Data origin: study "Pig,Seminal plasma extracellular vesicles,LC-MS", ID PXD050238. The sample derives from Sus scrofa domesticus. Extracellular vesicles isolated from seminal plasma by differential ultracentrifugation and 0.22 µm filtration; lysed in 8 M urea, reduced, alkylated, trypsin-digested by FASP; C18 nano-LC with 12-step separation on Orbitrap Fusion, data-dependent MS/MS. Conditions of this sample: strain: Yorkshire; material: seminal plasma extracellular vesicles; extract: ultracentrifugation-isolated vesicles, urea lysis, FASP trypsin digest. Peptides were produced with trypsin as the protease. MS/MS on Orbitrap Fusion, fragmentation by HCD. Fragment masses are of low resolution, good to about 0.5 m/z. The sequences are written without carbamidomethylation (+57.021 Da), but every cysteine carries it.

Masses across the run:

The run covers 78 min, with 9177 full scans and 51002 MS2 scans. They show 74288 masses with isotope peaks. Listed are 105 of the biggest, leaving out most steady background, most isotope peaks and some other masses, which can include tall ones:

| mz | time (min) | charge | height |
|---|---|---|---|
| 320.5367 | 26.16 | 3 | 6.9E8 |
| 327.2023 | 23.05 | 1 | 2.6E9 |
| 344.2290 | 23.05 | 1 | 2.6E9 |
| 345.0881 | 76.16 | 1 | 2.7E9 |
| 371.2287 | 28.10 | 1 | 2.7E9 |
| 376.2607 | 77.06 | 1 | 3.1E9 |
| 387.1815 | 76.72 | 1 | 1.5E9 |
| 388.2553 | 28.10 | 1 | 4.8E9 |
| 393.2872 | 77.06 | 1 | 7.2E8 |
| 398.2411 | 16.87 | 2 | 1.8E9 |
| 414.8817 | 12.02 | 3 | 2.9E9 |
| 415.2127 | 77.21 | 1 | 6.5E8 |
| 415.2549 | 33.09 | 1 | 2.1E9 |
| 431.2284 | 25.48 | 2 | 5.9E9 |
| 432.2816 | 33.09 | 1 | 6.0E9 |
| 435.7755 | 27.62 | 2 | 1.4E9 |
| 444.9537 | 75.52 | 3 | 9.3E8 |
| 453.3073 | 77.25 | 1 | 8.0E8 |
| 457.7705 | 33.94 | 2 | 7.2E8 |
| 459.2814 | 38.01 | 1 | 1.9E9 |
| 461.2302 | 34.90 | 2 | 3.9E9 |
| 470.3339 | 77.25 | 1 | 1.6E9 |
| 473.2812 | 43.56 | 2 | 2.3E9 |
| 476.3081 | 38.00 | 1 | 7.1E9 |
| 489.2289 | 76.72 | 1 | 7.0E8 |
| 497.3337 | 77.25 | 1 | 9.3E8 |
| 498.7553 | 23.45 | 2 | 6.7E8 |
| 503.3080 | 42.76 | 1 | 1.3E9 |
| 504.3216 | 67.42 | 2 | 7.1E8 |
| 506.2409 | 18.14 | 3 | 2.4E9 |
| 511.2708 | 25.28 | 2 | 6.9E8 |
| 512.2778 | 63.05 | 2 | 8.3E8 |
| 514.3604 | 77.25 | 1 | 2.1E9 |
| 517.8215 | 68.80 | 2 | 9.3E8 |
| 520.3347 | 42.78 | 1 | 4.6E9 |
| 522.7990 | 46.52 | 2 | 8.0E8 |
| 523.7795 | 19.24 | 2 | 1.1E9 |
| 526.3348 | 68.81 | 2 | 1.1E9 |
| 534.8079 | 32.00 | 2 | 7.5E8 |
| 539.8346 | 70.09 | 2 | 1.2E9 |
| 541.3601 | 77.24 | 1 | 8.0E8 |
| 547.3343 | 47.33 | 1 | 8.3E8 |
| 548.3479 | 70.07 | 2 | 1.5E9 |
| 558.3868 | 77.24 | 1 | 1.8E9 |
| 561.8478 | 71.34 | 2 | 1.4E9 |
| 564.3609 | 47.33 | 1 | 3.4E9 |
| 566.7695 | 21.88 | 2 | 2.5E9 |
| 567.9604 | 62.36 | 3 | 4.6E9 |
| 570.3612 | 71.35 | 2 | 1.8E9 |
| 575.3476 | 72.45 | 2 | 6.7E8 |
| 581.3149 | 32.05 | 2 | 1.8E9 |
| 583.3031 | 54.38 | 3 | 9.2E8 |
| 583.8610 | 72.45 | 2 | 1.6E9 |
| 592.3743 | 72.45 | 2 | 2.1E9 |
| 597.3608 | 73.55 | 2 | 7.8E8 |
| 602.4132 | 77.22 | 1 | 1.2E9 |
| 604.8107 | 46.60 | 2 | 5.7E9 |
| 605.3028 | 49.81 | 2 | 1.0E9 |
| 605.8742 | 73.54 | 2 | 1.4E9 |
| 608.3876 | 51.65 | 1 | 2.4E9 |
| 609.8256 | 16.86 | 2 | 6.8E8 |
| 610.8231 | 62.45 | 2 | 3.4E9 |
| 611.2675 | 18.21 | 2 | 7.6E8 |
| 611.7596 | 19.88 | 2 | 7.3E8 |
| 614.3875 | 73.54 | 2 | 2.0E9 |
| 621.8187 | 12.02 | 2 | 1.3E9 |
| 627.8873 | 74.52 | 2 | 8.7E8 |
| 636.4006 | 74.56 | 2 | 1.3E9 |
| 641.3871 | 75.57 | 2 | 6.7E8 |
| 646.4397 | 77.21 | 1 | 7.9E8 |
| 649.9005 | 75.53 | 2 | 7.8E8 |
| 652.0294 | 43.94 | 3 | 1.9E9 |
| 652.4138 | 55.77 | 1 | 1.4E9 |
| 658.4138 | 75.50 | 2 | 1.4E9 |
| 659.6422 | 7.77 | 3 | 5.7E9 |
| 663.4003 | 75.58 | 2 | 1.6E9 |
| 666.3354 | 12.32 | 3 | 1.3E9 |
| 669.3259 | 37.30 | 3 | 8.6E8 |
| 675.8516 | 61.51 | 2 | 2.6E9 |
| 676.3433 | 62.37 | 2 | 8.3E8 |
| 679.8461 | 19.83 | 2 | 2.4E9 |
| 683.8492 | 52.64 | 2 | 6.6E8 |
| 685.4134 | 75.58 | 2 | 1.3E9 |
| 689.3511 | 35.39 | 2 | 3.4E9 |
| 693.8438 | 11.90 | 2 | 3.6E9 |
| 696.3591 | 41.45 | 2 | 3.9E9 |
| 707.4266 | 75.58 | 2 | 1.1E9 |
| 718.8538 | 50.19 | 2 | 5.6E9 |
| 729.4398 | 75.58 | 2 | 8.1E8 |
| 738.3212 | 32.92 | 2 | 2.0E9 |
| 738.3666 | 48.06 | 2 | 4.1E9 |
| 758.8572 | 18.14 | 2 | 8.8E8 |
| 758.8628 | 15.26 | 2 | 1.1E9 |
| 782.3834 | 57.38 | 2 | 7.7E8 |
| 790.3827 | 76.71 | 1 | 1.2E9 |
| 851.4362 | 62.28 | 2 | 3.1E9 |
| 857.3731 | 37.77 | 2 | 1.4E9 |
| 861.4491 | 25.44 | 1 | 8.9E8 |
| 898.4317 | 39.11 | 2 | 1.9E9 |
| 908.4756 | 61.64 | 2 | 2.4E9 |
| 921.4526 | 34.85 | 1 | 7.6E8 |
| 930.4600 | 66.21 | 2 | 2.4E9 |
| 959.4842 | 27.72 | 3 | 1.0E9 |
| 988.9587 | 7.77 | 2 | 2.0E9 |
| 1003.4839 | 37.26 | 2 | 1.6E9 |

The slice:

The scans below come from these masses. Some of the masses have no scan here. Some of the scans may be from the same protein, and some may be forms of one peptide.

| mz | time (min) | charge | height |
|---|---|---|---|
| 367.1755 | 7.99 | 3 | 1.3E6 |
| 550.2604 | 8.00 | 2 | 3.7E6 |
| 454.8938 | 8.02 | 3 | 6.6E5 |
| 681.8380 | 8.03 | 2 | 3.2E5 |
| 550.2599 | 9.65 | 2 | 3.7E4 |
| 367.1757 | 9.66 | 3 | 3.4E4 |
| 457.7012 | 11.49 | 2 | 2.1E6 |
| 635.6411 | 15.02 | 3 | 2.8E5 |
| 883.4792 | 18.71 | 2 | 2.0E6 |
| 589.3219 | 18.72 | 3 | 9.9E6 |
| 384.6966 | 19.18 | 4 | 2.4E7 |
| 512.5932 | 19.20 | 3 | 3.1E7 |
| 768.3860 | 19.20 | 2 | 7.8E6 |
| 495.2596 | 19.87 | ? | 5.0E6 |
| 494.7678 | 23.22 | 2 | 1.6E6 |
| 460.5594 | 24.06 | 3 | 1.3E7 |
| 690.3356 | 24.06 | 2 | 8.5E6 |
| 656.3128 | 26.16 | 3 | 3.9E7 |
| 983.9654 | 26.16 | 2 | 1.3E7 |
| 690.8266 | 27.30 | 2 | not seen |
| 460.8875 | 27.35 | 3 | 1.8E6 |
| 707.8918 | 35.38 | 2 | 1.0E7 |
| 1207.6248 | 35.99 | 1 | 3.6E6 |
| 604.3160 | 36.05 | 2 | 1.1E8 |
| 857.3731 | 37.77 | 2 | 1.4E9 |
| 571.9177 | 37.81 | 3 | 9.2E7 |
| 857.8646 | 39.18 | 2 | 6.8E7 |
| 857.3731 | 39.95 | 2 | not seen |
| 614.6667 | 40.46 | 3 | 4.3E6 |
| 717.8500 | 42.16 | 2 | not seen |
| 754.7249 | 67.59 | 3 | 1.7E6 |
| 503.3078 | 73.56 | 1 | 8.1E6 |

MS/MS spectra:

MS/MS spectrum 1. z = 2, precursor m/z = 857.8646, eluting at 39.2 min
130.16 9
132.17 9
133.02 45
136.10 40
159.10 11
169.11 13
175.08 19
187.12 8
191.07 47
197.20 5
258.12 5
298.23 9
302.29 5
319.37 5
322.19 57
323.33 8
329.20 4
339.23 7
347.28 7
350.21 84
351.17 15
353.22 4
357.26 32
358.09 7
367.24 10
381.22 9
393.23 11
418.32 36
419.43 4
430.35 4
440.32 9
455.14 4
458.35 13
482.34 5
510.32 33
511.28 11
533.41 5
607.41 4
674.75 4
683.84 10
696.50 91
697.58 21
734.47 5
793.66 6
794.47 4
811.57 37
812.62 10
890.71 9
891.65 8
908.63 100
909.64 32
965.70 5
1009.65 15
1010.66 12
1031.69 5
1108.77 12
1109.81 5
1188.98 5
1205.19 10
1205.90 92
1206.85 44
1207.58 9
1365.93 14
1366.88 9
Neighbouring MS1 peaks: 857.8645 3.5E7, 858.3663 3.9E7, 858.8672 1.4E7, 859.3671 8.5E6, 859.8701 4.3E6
Peptide: YWCPVTPN(deam)YDQDR
Probability: 0.95
Fragment matches: y1 = 175.08 | y3 = 418.32 | y4 = 533.41 | y5 = 696.50 | y6 = 811.57 | y7 = 908.63 | y7^2 = 455.14 | y8 = 1009.65 | y9 = 1108.77 | y10 = 1205.90 | y11 = 1365.93 | b2 = 350.21 | b3 = 510.32 | b4 = 607.41 | y6-18 = 793.66 | y7-18 = 890.71 | a2 = 322.19 | a3 = 482.34 | Imm-W = 159.10 | b2 13C = 351.17 | y3 13C = 419.43 | b3 13C = 511.28 | y5 13C = 697.58 | y6 13C = 812.62 | y7 13C = 909.64 | y9 13C = 1109.81 | y10 13C = 1206.85 | y11 13C = 1366.88

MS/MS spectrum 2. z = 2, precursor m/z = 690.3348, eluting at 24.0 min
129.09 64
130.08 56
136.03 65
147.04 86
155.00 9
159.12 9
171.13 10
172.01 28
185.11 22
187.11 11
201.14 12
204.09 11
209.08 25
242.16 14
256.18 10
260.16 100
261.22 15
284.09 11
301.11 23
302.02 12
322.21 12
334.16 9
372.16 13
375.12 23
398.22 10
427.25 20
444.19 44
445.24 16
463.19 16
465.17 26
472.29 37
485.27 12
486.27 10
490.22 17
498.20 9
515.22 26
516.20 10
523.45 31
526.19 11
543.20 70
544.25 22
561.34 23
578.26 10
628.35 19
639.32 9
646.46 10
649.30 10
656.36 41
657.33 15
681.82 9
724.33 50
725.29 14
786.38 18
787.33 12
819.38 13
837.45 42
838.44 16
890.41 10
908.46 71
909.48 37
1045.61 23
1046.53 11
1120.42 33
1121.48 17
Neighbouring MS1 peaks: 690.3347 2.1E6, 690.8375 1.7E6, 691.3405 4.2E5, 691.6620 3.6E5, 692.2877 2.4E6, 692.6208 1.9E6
Peptide: GNYHAIYADDLK
Probability: 0.99
Fragment matches: y1 = 147.04 | y2 = 260.16 | y3 = 375.12 | y4 = 490.22 | y5 = 561.34 | y6 = 724.33 | y7 = 837.45 | y8 = 908.46 | y9 = 1045.61 | y9^2 = 523.45 | b2 = 172.01 | b4 = 472.29 | b5 = 543.20 | b6 = 656.36 | b7 = 819.38 | b8 = 890.41 | b10 = 1120.42 | y1-18 = 129.09 | y2-18 = 242.16 | b2-17 = 155.00 | b5-17 = 526.19 | b6-17 = 639.32 | a4 = 444.19 | a5 = 515.22 | a6 = 628.35 | Imm-Y = 136.03 | b6 13C = 657.33 | y6 13C = 725.29 | y7 13C = 838.44 | y8 13C = 909.48 | y9 13C = 1046.53 | b10 13C = 1121.48

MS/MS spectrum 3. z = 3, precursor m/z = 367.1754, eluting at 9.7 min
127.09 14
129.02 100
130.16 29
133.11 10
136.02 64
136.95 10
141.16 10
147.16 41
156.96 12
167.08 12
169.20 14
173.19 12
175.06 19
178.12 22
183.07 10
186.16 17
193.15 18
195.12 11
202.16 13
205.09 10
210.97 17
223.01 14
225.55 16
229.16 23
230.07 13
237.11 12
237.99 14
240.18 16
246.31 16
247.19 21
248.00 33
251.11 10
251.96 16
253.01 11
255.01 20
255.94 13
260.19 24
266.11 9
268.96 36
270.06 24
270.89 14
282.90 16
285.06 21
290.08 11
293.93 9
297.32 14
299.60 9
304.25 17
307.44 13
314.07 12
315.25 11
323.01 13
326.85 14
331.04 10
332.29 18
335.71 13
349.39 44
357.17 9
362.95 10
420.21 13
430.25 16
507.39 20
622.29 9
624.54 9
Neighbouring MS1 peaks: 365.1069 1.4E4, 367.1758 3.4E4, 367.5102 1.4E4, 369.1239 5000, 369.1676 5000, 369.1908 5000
Peptide: GKEYDSCIK
Probability: 0.99
Fragment matches: y1 = 147.16 | y2 = 260.19 | y3 = 420.21 | y4 = 507.39 | y5 = 622.29 | b2 = 186.16 | y1-18 = 129.02 | Imm-Y = 136.02

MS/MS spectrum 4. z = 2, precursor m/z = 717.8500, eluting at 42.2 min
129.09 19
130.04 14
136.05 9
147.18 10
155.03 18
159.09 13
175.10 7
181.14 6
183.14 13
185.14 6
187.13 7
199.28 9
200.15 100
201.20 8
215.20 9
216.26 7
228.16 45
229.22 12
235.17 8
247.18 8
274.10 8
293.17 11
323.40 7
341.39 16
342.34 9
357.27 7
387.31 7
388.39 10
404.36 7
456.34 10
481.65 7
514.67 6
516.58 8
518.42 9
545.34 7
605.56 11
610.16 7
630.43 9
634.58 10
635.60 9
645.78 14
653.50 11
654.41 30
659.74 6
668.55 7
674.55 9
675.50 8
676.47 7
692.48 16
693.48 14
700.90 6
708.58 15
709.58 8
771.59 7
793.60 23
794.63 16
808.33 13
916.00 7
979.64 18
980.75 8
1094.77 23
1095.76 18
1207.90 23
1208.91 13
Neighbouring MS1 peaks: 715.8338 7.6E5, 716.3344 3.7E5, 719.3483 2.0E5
Peptide: NILDWTSSNQEK
Probability: 0.99
Fragment matches: y1 = 147.18 | y3 = 404.36 | y4 = 518.42 | y5 = 605.56 | y6 = 692.48 | y7 = 793.60 | y8 = 979.64 | y9 = 1094.77 | y10 = 1207.90 | b2 = 228.16 | b3 = 341.39 | b4 = 456.34 | y3-17 = 387.31 | y6-18 = 674.55 | y8-18^2 = 481.65 | b3-18 = 323.40 | a2 = 200.15 | Imm-W = 159.09 | y8 13C = 980.75 | y9 13C = 1095.76 | y10 13C = 1208.91

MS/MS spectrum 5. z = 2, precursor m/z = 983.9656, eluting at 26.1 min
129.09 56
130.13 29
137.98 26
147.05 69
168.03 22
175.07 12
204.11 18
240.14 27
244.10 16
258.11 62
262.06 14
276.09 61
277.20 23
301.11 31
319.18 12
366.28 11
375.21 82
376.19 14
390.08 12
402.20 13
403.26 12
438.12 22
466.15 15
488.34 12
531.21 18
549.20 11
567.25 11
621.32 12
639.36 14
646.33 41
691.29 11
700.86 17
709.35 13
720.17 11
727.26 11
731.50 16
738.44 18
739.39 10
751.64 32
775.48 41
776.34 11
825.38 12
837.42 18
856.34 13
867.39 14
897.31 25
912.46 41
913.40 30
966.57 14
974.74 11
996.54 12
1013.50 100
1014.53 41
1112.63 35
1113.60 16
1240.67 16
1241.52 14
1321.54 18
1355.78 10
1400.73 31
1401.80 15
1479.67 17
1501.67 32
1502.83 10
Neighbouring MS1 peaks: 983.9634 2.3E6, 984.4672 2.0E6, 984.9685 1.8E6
Peptide: SSSGFTCQVTHEGTIVEK
Probability: 0.99
Fragment matches: y2 = 276.09 | y3 = 375.21 | y4 = 488.34 | y6 = 646.33 | y7 = 775.48 | y8 = 912.46 | y9 = 1013.50 | y10 = 1112.63 | y11 = 1240.67 | y11^2 = 621.32 | y12 = 1400.73 | y12^2 = 700.86 | y13 = 1501.67 | y13^2 = 751.64 | y14^2 = 825.38 | b2 = 175.07 | b3 = 262.06 | b4 = 319.18 | b5 = 466.15 | b6 = 567.25 | b7 = 727.26 | b12 = 1321.54 | b14 = 1479.67 | y1-18 = 129.09 | y2-18 = 258.11 | b3-18 = 244.10 | b4-18 = 301.11 | b6-18 = 549.20 | b7-18 = 709.35 | a5 = 438.12 | y1 or a2 = 147.05 | b8-18 or b16-18^2 = 837.42 | y3 13C = 376.19 | y7 13C = 776.34 | y8 13C = 913.40 | y9 13C = 1014.53 | y10 13C = 1113.60 | y11 13C = 1241.52 | y12 13C = 1401.80 | y13 13C = 1502.83

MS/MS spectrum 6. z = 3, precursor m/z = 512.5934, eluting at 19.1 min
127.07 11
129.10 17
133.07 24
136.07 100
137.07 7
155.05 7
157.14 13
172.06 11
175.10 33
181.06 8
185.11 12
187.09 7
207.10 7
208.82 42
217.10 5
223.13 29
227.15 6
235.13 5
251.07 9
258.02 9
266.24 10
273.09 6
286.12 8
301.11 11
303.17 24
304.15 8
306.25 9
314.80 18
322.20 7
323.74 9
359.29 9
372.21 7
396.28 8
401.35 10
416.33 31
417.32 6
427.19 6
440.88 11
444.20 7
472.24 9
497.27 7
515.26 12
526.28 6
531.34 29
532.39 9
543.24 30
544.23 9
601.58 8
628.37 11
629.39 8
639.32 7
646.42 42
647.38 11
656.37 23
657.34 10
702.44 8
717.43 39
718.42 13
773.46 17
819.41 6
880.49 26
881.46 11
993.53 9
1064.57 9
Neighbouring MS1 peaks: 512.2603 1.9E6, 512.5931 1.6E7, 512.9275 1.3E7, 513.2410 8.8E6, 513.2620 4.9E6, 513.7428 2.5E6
Compared with scan 2, the neutral mass is about 156.10 Da heavier. Recurring here: scan 2's b2, b4, b5, b6 and b7. Shifted by that mass: that scan's y1 to 303.17 (y2 here), y2 to 416.33 (y3 here), y3 to 531.34 (y4 here), y4 to 646.42 (y5 here), y5 to 717.43 (y6 here).
Peptide: GNYHAIYADDLKR
Probability: 0.99
Fragment matches: y1 = 175.10 | y2 = 303.17 | y3 = 416.33 | y3^2 = 208.82 | y4 = 531.34 | y4^2 = 266.24 | y5 = 646.42 | y5^2 = 323.74 | y6 = 717.43 | y6^2 = 359.29 | y7 = 880.49 | y7^2 = 440.88 | y8 = 993.53 | y8^2 = 497.27 | y9 = 1064.57 | y10^2 = 601.58 | b2 = 172.06 | b4 = 472.24 | b5 = 543.24 | b6 = 656.37 | b7 = 819.41 | y1-18 = 157.14 | y2-17 = 286.12 | y5-18 = 628.37 | b2-17 = 155.05 | b5-17 = 526.28 | b6-17 = 639.32 | a4 = 444.20 | a5 = 515.26 | b7-18^2 or y10^3 = 401.35 | Imm-Y = 136.07 | y3 13C = 417.32 | y4 13C = 532.39 | b5 13C = 544.23 | y5 13C = 647.38 | b6 13C = 657.34 | y6 13C = 718.42 | y7 13C = 881.46

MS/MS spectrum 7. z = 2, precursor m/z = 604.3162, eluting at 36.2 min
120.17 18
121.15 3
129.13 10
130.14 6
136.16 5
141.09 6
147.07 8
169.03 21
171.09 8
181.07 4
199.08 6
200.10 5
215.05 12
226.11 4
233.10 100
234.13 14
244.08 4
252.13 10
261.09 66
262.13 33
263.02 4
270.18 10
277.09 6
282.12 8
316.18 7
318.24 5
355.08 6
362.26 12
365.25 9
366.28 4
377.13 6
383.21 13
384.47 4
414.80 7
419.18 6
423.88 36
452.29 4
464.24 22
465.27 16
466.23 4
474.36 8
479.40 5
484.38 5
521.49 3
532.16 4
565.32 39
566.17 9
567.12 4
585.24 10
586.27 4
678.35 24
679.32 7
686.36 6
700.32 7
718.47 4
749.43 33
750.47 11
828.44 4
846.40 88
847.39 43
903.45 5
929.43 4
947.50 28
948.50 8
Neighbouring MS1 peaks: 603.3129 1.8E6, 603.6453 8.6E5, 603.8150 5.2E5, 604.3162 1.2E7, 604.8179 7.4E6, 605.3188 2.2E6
Peptide: FLTPAITSDDK
Probability: 0.99
Fragment matches: y1 = 147.07 | y3 = 377.13 | y4 = 464.24 | y5 = 565.32 | y6 = 678.35 | y7 = 749.43 | y8 = 846.40 | y8^2 = 423.88 | y9 = 947.50 | y9^2 = 474.36 | b2 = 261.09 | b3 = 362.26 | y1-18 = 129.13 | y8-18 = 828.44 | a2 = 233.10 | y5 13C = 566.17 | y6 13C = 679.32 | y7 13C = 750.47 | y8 13C = 847.39 | y9 13C = 948.50

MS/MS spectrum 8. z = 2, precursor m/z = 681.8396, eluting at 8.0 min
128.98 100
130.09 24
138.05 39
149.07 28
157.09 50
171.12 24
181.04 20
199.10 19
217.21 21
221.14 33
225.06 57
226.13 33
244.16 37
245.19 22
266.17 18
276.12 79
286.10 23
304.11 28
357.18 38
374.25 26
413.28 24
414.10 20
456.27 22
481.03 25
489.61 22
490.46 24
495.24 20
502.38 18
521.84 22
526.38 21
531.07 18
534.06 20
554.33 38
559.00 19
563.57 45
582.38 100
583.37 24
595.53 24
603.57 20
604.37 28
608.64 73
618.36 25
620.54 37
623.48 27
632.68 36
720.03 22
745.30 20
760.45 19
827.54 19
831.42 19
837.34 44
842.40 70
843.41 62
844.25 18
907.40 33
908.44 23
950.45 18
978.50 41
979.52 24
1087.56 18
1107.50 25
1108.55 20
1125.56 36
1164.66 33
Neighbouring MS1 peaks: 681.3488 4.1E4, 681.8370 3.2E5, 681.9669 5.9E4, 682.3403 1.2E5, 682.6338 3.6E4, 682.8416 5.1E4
Peptide: VGVEAHEDIHKE
Probability: 0.99
Fragment matches: y2 = 276.12 | y3 = 413.28 | y4 = 526.38 | y7 = 907.40 | y8 = 978.50 | y9 = 1107.50 | y9^2 = 554.33 | b2 = 157.09 | b5 = 456.27 | b8 = 837.34 | b9 = 950.45 | b10 = 1087.56 | a2 = 128.98 | a4 = 357.18 | y7 13C = 908.44 | y8 13C = 979.52 | y9 13C = 1108.55

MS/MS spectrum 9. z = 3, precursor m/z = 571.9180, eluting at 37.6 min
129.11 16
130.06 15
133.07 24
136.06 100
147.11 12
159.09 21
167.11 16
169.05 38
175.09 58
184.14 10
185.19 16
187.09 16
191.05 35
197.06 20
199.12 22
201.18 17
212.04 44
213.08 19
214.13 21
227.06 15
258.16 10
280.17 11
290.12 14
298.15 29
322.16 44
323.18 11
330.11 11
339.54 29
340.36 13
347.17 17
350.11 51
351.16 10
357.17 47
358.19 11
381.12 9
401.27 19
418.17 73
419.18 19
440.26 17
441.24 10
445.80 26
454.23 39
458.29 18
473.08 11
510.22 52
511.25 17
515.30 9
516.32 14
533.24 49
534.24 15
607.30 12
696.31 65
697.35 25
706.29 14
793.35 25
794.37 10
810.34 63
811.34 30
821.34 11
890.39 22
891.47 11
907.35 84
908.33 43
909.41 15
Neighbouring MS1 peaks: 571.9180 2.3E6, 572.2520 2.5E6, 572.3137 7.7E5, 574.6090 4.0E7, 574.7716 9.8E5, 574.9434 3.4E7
Against scan 1, the neutral mass is about 0.98 Da lighter. Recurring here: that scan's b2, b3, b4, y1, y3, y4 and y5.
Peptide: YWCPVTPNYDQDR
Probability: 0.99
Fragment matches: y1 = 175.09 | y2 = 290.12 | y3 = 418.17 | y4 = 533.24 | y5 = 696.31 | y6 = 810.34 | y7 = 907.35 | y7^2 = 454.23 | b2 = 350.11 | b3 = 510.22 | b4 = 607.30 | b5 = 706.29 | y7-17 = 890.39 | a2 = 322.16 | Imm-Y = 136.06 | Imm-W = 159.09 | b2 13C = 351.16 | y3 13C = 419.18 | b3 13C = 511.25 | y4 13C = 534.24 | y5 13C = 697.35 | y6 13C = 811.34 | y7-17 13C = 891.47 | y7 13C = 908.33

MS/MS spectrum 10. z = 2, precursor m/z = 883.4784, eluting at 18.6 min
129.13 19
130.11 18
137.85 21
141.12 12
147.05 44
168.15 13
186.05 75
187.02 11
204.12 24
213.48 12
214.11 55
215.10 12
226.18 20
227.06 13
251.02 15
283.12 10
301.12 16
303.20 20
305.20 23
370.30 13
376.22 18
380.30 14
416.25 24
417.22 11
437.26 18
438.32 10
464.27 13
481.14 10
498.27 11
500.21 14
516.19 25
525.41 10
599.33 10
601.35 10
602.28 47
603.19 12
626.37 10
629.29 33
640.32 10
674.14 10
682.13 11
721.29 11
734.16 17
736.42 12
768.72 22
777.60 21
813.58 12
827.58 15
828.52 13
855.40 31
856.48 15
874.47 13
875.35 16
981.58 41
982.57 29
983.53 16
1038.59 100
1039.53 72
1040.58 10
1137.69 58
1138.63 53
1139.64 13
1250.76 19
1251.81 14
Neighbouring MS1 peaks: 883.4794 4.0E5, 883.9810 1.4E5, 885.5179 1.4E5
Peptide: NVSSQIVGPGPKPEASAK
Probability: 0.99
Fragment matches: y1 = 147.05 | y3 = 305.20 | y4 = 376.22 | y6 = 602.28 | y8 = 827.58 | y10 = 981.58 | y11 = 1038.59 | y12 = 1137.69 | y13 = 1250.76 | b2 = 214.11 | b3 = 301.12 | b5 = 516.19 | b6 = 629.29 | y1-18 = 129.13 | b3-18 = 283.12 | b5-18 = 498.27 | a2 = 186.05 | a6 = 601.35 | p-18^2 = 874.47 | y6 13C = 603.19 | y10 13C = 982.57 | y11 13C = 1039.53 | y13 13C = 1251.81

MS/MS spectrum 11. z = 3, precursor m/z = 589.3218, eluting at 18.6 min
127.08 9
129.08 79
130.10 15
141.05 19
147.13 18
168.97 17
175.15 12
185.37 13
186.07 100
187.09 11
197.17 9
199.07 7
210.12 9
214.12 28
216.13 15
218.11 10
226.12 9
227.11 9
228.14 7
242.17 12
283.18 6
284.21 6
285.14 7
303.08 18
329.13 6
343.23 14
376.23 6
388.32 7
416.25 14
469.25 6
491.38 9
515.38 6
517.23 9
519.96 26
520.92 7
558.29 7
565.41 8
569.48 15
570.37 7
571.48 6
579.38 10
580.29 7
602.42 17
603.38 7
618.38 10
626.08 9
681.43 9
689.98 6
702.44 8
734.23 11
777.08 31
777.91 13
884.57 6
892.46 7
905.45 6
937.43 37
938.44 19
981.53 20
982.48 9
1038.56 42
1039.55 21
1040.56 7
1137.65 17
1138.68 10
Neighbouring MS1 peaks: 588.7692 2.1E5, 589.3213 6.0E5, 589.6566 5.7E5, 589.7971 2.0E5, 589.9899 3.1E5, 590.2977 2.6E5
The same neutral mass as scan 10, at another charge and at about the same time. Shared peaks include that scan's b2, y1, y4, y6, y10, y11 and y12.
Peptide: NVSSQIVGPGPKPEASAK
Probability: 0.99
Fragment matches: y1 = 147.13 | y2 = 218.11 | y4 = 376.23 | y6 = 602.42 | y9 = 884.57 | y10 = 981.53 | y10^2 = 491.38 | y11 = 1038.56 | y11^2 = 519.96 | y12 = 1137.65 | y12^2 = 569.48 | y13^2 = 626.08 | y14^2 = 689.98 | y16^2 = 777.08 | b2 = 214.12 | b4 = 388.32 | y1-18 = 129.08 | b2-17 = 197.17 | b3-18 = 283.18 | b3-17 = 284.21 | a2 = 186.07 | y6 13C = 603.38 | y10 13C = 982.48 | y11 13C = 1039.55 | y12 13C = 1138.68

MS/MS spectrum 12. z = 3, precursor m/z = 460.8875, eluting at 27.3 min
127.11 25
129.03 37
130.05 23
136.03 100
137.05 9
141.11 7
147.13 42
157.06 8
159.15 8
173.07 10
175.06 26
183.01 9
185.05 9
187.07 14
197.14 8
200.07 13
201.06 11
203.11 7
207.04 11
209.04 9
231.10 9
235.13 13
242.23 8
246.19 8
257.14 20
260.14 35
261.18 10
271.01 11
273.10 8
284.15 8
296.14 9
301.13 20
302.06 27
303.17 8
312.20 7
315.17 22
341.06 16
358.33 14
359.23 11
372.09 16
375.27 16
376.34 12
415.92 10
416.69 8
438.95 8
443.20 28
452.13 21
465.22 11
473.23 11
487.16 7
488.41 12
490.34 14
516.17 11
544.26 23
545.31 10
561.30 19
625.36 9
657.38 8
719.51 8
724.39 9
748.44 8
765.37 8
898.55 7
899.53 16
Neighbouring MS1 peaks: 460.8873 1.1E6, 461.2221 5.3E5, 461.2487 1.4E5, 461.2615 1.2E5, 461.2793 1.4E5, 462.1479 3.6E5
Compared with scan 2, this peptide measures about 0.99 Da heavier. Recurring here: scan 2's y1, y2, y3, y4, y5 and y6.
Peptide: GN(deam)YHAIYADDLK
Probability: 0.95
Fragment matches: y1 = 147.13 | y2 = 260.14 | y3 = 375.27 | y4 = 490.34 | y5 = 561.30 | y6 = 724.39 | b2 = 173.07 | b4 = 473.23 | b5 = 544.26 | b5^2 = 273.10 | b6 = 657.38 | y1-18 = 129.03 | y2-18 = 242.23 | Imm-Y = 136.03 | b5 13C = 545.31

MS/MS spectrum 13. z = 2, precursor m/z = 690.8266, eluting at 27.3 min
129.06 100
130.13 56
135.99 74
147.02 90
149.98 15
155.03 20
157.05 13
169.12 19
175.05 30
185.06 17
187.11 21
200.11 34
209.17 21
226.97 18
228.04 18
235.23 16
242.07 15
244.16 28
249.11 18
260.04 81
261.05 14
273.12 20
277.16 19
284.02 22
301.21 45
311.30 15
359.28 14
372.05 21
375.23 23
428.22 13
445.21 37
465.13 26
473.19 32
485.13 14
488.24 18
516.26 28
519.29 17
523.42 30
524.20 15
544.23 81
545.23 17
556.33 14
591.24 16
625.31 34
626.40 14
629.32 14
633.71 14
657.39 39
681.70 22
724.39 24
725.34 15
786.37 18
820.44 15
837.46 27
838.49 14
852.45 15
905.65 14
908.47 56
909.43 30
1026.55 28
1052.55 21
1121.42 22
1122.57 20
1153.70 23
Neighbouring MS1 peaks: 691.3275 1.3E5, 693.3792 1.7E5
Same neutral mass as scan 12, at another charge and at about the same time. Shared peaks include scan 12's b4, b5, b6, y1, y2, y3 and y6.
Peptide: GN(deam)YHAIYADDLK
Probability: 0.95
Fragment matches: y1 = 147.02 | y2 = 260.04 | y3 = 375.23 | y6 = 724.39 | y7 = 837.46 | y8 = 908.47 | y9^2 = 523.42 | b4 = 473.19 | b5 = 544.23 | b6 = 657.39 | b10 = 1121.42 | y1-18 = 129.06 | b2-18 = 155.03 | a4 = 445.21 | a5 = 516.26 | a6 = 629.32 | b7 or y7-17 = 820.44 | p-18^2 = 681.70 | Imm-Y = 135.99 | b5 13C = 545.23 | y7 13C = 838.49 | y8 13C = 909.43

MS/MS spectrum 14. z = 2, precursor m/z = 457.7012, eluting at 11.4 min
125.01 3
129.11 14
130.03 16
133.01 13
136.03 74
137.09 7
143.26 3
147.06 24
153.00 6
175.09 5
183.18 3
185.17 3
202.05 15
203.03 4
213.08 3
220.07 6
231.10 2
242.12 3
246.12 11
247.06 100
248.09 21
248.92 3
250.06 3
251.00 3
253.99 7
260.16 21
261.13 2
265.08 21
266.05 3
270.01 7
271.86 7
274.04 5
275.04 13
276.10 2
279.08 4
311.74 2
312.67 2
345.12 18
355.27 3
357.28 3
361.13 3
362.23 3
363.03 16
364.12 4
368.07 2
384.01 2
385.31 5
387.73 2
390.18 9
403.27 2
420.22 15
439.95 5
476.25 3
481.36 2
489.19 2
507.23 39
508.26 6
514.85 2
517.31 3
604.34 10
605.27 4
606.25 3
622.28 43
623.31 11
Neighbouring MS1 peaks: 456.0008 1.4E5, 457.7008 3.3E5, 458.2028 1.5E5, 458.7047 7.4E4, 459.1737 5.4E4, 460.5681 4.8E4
Relative to scan 3, the neutral mass is about 185.12 Da lighter. Shared peaks include that scan's y1, y2, y3, y4 and y5.
Peptide: EYDSCIK
Probability: 0.99
Fragment matches: y1 = 147.06 | y2 = 260.16 | y3 = 420.22 | y4 = 507.23 | y5 = 622.28 | y1-18 = 129.11 | y1-17 = 130.03 | y2-18 = 242.12 | y4-18 = 489.19 | y5-18 = 604.34 | b2-18 = 275.04 | b3-18 = 390.18 | a2 = 265.08 | Imm-Y = 136.03 | y4 13C = 508.26 | y5 13C = 623.31

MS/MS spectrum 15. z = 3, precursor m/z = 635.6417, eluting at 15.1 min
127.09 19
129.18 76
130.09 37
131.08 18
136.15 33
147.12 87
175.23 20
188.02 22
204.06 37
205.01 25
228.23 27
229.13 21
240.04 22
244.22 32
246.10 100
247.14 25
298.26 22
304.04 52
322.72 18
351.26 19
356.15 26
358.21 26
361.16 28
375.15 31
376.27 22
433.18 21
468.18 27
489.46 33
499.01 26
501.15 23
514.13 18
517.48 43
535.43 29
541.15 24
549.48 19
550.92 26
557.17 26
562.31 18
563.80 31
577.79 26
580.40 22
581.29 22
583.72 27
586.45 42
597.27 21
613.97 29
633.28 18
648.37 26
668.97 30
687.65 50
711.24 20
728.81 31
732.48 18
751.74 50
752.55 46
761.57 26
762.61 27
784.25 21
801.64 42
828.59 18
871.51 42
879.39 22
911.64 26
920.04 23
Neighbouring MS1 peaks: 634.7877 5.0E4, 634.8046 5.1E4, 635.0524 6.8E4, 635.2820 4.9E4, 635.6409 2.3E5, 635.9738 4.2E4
Peptide: unassigned

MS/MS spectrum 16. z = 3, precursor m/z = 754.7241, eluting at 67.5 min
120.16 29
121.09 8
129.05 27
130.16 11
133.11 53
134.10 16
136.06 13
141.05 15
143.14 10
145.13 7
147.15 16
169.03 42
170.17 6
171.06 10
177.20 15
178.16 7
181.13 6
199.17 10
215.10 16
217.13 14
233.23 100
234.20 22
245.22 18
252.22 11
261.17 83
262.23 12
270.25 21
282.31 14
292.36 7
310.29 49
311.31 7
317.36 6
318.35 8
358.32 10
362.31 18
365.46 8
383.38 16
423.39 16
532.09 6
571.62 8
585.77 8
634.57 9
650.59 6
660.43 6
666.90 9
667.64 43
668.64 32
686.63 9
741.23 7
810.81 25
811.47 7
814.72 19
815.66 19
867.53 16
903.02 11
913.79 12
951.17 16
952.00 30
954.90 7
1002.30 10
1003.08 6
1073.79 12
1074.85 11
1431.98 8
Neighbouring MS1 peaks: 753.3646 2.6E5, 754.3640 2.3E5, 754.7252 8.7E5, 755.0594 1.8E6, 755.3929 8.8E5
Compared with scan 7, the neutral mass is about 1054.53 Da heavier. The peaks in common include that scan's b2, b3 and y1. Moved by the same mass, divided by the ion's charge: scan 7's y8^2 to 951.17 (y16^2 here).
Peptide: FLTPAITSDDKCVFPFIYK
Probability: 0.99
Fragment matches: y1 = 147.15 | y2 = 310.29 | y3 = 423.39 | y5 = 667.64 | y6 = 814.72 | y7 = 913.79 | y8 = 1073.79 | y13^2 = 810.81 | y16^2 = 951.17 | y16^3 = 634.57 | b2 = 261.17 | b3 = 362.31 | y2-18 = 292.36 | a2 = 233.23 | Imm-F = 120.16 | Imm-Y = 136.06

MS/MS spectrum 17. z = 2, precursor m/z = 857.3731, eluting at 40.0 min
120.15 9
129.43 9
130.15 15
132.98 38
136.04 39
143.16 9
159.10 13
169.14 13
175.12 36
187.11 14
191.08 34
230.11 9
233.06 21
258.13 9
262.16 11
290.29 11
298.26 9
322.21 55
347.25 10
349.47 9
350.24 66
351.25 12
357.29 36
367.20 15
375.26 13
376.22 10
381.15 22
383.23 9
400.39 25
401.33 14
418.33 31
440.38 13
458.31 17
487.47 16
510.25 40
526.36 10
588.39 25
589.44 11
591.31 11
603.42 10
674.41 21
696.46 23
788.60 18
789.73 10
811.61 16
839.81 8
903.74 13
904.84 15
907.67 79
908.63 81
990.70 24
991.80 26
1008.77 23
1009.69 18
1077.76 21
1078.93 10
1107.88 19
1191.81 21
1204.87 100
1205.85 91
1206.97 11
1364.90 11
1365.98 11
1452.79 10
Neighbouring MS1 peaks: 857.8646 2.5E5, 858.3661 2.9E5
Same neutral mass as scan 9, in a different charge state, but 2 min later. Recurring here: that scan's b2, b3, y1, y2, y3, y5 and y7.
Peptide: YWCPVTPNYDQDR
Probability: 0.99
Fragment matches: y1 = 175.12 | y2 = 290.29 | y3 = 418.33 | y5 = 696.46 | y7 = 907.67 | y8 = 1008.77 | y9 = 1107.88 | y10 = 1204.87 | y11 = 1364.90 | b2 = 350.24 | b3 = 510.25 | y3-18 = 400.39 | a2 = 322.21 | Imm-W = 159.10 | b2 13C = 351.25 | y8 13C = 1009.69 | y10 13C = 1205.85 | y11 13C = 1365.98

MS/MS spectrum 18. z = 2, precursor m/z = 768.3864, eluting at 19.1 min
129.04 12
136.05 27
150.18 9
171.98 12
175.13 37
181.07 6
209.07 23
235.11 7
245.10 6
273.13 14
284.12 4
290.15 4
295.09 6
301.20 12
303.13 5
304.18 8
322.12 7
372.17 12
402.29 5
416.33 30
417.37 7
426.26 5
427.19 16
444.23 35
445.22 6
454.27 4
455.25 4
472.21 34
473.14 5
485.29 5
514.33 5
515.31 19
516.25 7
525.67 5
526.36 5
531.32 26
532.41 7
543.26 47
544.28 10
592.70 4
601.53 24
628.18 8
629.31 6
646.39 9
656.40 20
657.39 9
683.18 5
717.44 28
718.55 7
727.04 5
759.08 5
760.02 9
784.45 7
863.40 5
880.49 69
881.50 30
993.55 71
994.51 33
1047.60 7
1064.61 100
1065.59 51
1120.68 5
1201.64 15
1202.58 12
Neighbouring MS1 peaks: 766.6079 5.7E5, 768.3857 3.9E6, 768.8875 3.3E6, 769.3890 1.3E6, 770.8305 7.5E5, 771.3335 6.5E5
Same neutral mass as scan 6, at another charge and at about the same time. Recurring here: that scan's y3, y4, y5, y6, y7, y8, y9 and y10^2.
Peptide: GNYHAIYADDLKR
Probability: 0.99
Fragment matches: y1 = 175.13 | y2 = 303.13 | y3 = 416.33 | y4 = 531.32 | y5 = 646.39 | y6 = 717.44 | y7 = 880.49 | y8 = 993.55 | y9 = 1064.61 | y10 = 1201.64 | y10^2 = 601.53 | b2 = 171.98 | b4 = 472.21 | b5 = 543.26 | b6 = 656.40 | y4-17 = 514.33 | y7-17 = 863.40 | y9-17 = 1047.60 | b4-18 = 454.27 | b5-17 = 526.36 | a4 = 444.23 | a5 = 515.31 | Imm-Y = 136.05 | y3 13C = 417.37 | b4 13C = 473.14 | y4 13C = 532.41 | b5 13C = 544.28 | b6 13C = 657.39 | y6 13C = 718.55 | y7 13C = 881.50 | y8 13C = 994.51 | y9 13C = 1065.59 | y10 13C = 1202.58

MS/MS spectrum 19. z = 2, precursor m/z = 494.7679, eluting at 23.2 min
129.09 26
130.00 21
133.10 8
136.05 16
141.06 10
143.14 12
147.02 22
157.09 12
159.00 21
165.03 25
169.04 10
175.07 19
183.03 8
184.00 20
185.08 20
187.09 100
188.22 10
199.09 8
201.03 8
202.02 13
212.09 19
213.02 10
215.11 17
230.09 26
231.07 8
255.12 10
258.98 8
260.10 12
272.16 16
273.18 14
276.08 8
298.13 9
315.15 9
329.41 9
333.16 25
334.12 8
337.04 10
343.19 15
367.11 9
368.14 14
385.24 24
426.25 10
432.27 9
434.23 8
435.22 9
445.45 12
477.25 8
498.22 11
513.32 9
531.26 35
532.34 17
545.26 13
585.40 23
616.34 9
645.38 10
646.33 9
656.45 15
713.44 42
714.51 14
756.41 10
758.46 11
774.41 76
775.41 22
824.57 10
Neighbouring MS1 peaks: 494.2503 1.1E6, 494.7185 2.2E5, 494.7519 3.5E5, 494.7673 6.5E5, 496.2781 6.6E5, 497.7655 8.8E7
Peptide: TLGTALCPR
Probability: 0.95
Fragment matches: y1 = 175.07 | y3 = 432.27 | y4 = 545.26 | y5 = 616.34 | y7 = 774.41 | b2 = 215.11 | y1-18 = 157.09 | y7-18 = 756.41 | b5-18 = 426.25 | a2 = 187.09 | y2-17 or b3-17 = 255.12 | b3 or y2 = 272.16 | y7 13C = 775.41

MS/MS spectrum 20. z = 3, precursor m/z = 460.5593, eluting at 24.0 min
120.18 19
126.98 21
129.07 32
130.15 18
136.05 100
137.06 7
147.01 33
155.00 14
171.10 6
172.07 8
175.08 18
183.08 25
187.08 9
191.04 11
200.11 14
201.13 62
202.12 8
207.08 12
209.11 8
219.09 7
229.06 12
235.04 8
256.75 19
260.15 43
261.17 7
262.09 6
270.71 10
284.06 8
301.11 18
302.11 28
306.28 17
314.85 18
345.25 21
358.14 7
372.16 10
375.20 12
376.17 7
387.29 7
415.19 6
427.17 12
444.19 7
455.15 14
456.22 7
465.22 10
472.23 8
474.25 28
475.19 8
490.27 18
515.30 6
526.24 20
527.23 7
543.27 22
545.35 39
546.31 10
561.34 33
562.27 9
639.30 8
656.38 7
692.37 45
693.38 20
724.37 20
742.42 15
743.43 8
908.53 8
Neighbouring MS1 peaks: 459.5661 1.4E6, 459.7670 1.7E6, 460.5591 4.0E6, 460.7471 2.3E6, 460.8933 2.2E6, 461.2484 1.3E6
The same neutral mass as scan 2, at another charge and at about the same time. Recurring here: that scan's b6, y1, y2, y3, y4, y5, y6 and y8.
Peptide: GNYHAIYADDLK
Probability: 0.99
Fragment matches: y1 = 147.01 | y2 = 260.15 | y3 = 375.20 | y4 = 490.27 | y5 = 561.34 | y6 = 724.37 | y8 = 908.53 | b2 = 172.07 | b4 = 472.23 | b5 = 543.27 | b6 = 656.38 | y1-18 = 129.07 | y3-17 = 358.14 | b5-17 = 526.24 | b6-17 = 639.30 | a4 = 444.19 | b4-17 or y8^2 = 455.15 | Imm-Y = 136.05 | b5-17 13C = 527.23 | y5 13C = 562.27

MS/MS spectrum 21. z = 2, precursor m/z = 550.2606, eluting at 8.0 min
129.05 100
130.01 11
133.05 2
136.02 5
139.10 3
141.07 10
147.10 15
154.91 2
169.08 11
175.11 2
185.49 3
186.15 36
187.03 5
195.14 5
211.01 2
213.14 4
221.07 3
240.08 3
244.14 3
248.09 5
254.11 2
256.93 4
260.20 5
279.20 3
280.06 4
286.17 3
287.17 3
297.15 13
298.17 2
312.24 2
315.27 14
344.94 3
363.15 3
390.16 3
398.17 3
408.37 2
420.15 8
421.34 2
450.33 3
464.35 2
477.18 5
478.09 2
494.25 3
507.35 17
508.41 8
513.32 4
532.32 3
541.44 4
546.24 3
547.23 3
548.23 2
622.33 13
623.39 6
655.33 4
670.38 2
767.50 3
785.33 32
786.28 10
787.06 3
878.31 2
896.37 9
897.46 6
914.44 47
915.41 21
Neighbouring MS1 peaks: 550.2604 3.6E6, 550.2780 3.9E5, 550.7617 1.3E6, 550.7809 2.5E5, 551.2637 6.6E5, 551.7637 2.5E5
Same neutral mass as scan 3, at another charge, but 2 min earlier. The peaks in common include that scan's b2, y1, y2, y3, y4 and y5.
Peptide: GKEYDSCIK
Probability: 0.99
Fragment matches: y1 = 147.10 | y2 = 260.20 | y3 = 420.15 | y4 = 507.35 | y5 = 622.33 | y6 = 785.33 | y7 = 914.44 | b2 = 186.15 | b3 = 315.27 | y1-18 = 129.05 | y7-18 = 896.37 | b2-17 = 169.08 | b3-18 = 297.15 | Imm-Y = 136.02 | y3 13C = 421.34 | y5 13C = 623.39 | y6 13C = 786.28 | y7 13C = 915.41

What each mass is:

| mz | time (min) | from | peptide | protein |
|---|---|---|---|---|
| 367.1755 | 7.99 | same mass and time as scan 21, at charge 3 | GKEYDSCIK | Seminal plasma protein pB1 (P80964) |
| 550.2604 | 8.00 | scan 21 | GKEYDSCIK | Seminal plasma protein pB1 (P80964) |
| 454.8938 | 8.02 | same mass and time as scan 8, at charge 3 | VGVEAHEDIHKE | S100A8 |
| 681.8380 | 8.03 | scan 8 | VGVEAHEDIHKE | S100A8 |
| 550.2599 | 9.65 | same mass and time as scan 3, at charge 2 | GKEYDSCIK | Seminal plasma protein pB1 (P80964) |
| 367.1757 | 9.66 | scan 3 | GKEYDSCIK | Seminal plasma protein pB1 (P80964) |
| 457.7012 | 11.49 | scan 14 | EYDSCIK | Seminal plasma protein pB1 (P80964) |
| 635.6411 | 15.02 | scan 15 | unlabelled | - |
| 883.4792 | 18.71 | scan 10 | NVSSQIVGPGPKPEASAK | IST1 |
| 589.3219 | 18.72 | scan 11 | NVSSQIVGPGPKPEASAK | IST1 |
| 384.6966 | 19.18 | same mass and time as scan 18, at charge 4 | GNYHAIYADDLKR | S100A8 |
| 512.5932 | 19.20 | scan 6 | GNYHAIYADDLKR | S100A8 |
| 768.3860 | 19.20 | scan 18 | GNYHAIYADDLKR | S100A8 |
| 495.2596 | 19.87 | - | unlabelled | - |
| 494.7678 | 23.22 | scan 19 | TLGTALCPR | WDR20 |
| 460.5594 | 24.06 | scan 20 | GNYHAIYADDLK | S100A8 |
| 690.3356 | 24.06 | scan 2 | GNYHAIYADDLK | S100A8 |
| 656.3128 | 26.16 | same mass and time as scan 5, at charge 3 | SSSGFTCQVTHEGTIVEK | Ig lambda chain C region (P01846) |
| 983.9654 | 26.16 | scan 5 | SSSGFTCQVTHEGTIVEK | Ig lambda chain C region (P01846) |
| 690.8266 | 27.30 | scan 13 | GN(deam)YHAIYADDLK | S100A8 |
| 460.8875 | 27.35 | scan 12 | GN(deam)YHAIYADDLK | S100A8 |
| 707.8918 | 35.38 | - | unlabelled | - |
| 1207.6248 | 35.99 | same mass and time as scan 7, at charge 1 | FLTPAITSDDK | Seminal plasma protein pB1 (P80964) |
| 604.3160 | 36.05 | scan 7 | FLTPAITSDDK | Seminal plasma protein pB1 (P80964) |
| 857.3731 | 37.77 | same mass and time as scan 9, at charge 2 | YWCPVTPNYDQDR | Seminal plasma protein pB1 (P80964) |
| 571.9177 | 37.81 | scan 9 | YWCPVTPNYDQDR | Seminal plasma protein pB1 (P80964) |
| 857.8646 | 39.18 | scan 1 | YWCPVTPN(deam)YDQDR | Seminal plasma protein pB1 (P80964) |
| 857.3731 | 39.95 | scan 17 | YWCPVTPNYDQDR | Seminal plasma protein pB1 (P80964) |
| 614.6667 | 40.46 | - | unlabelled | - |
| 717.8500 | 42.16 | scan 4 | NILDWTSSNQEK | Alpha-galactosidase (A0A4X1W6B2) |
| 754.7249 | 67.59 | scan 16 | FLTPAITSDDKCVFPFIYK | Seminal plasma protein pB1 (P80964) |
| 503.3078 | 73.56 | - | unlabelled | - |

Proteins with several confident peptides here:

- Scans 1, 3, 7, 9, 14, 16, 17 and 21: 5 peptides of Seminal plasma protein pB1 (P80964). These scans cover residues 33-51, 97-105 and 113-125 of its 130 residues.
- Scans 2, 6, 8, 12, 13, 18 and 20: 3 peptides of Protein S100 (S100A8, C3S7K5). These scans cover residues 24-36 and 78-89 of its 89 residues.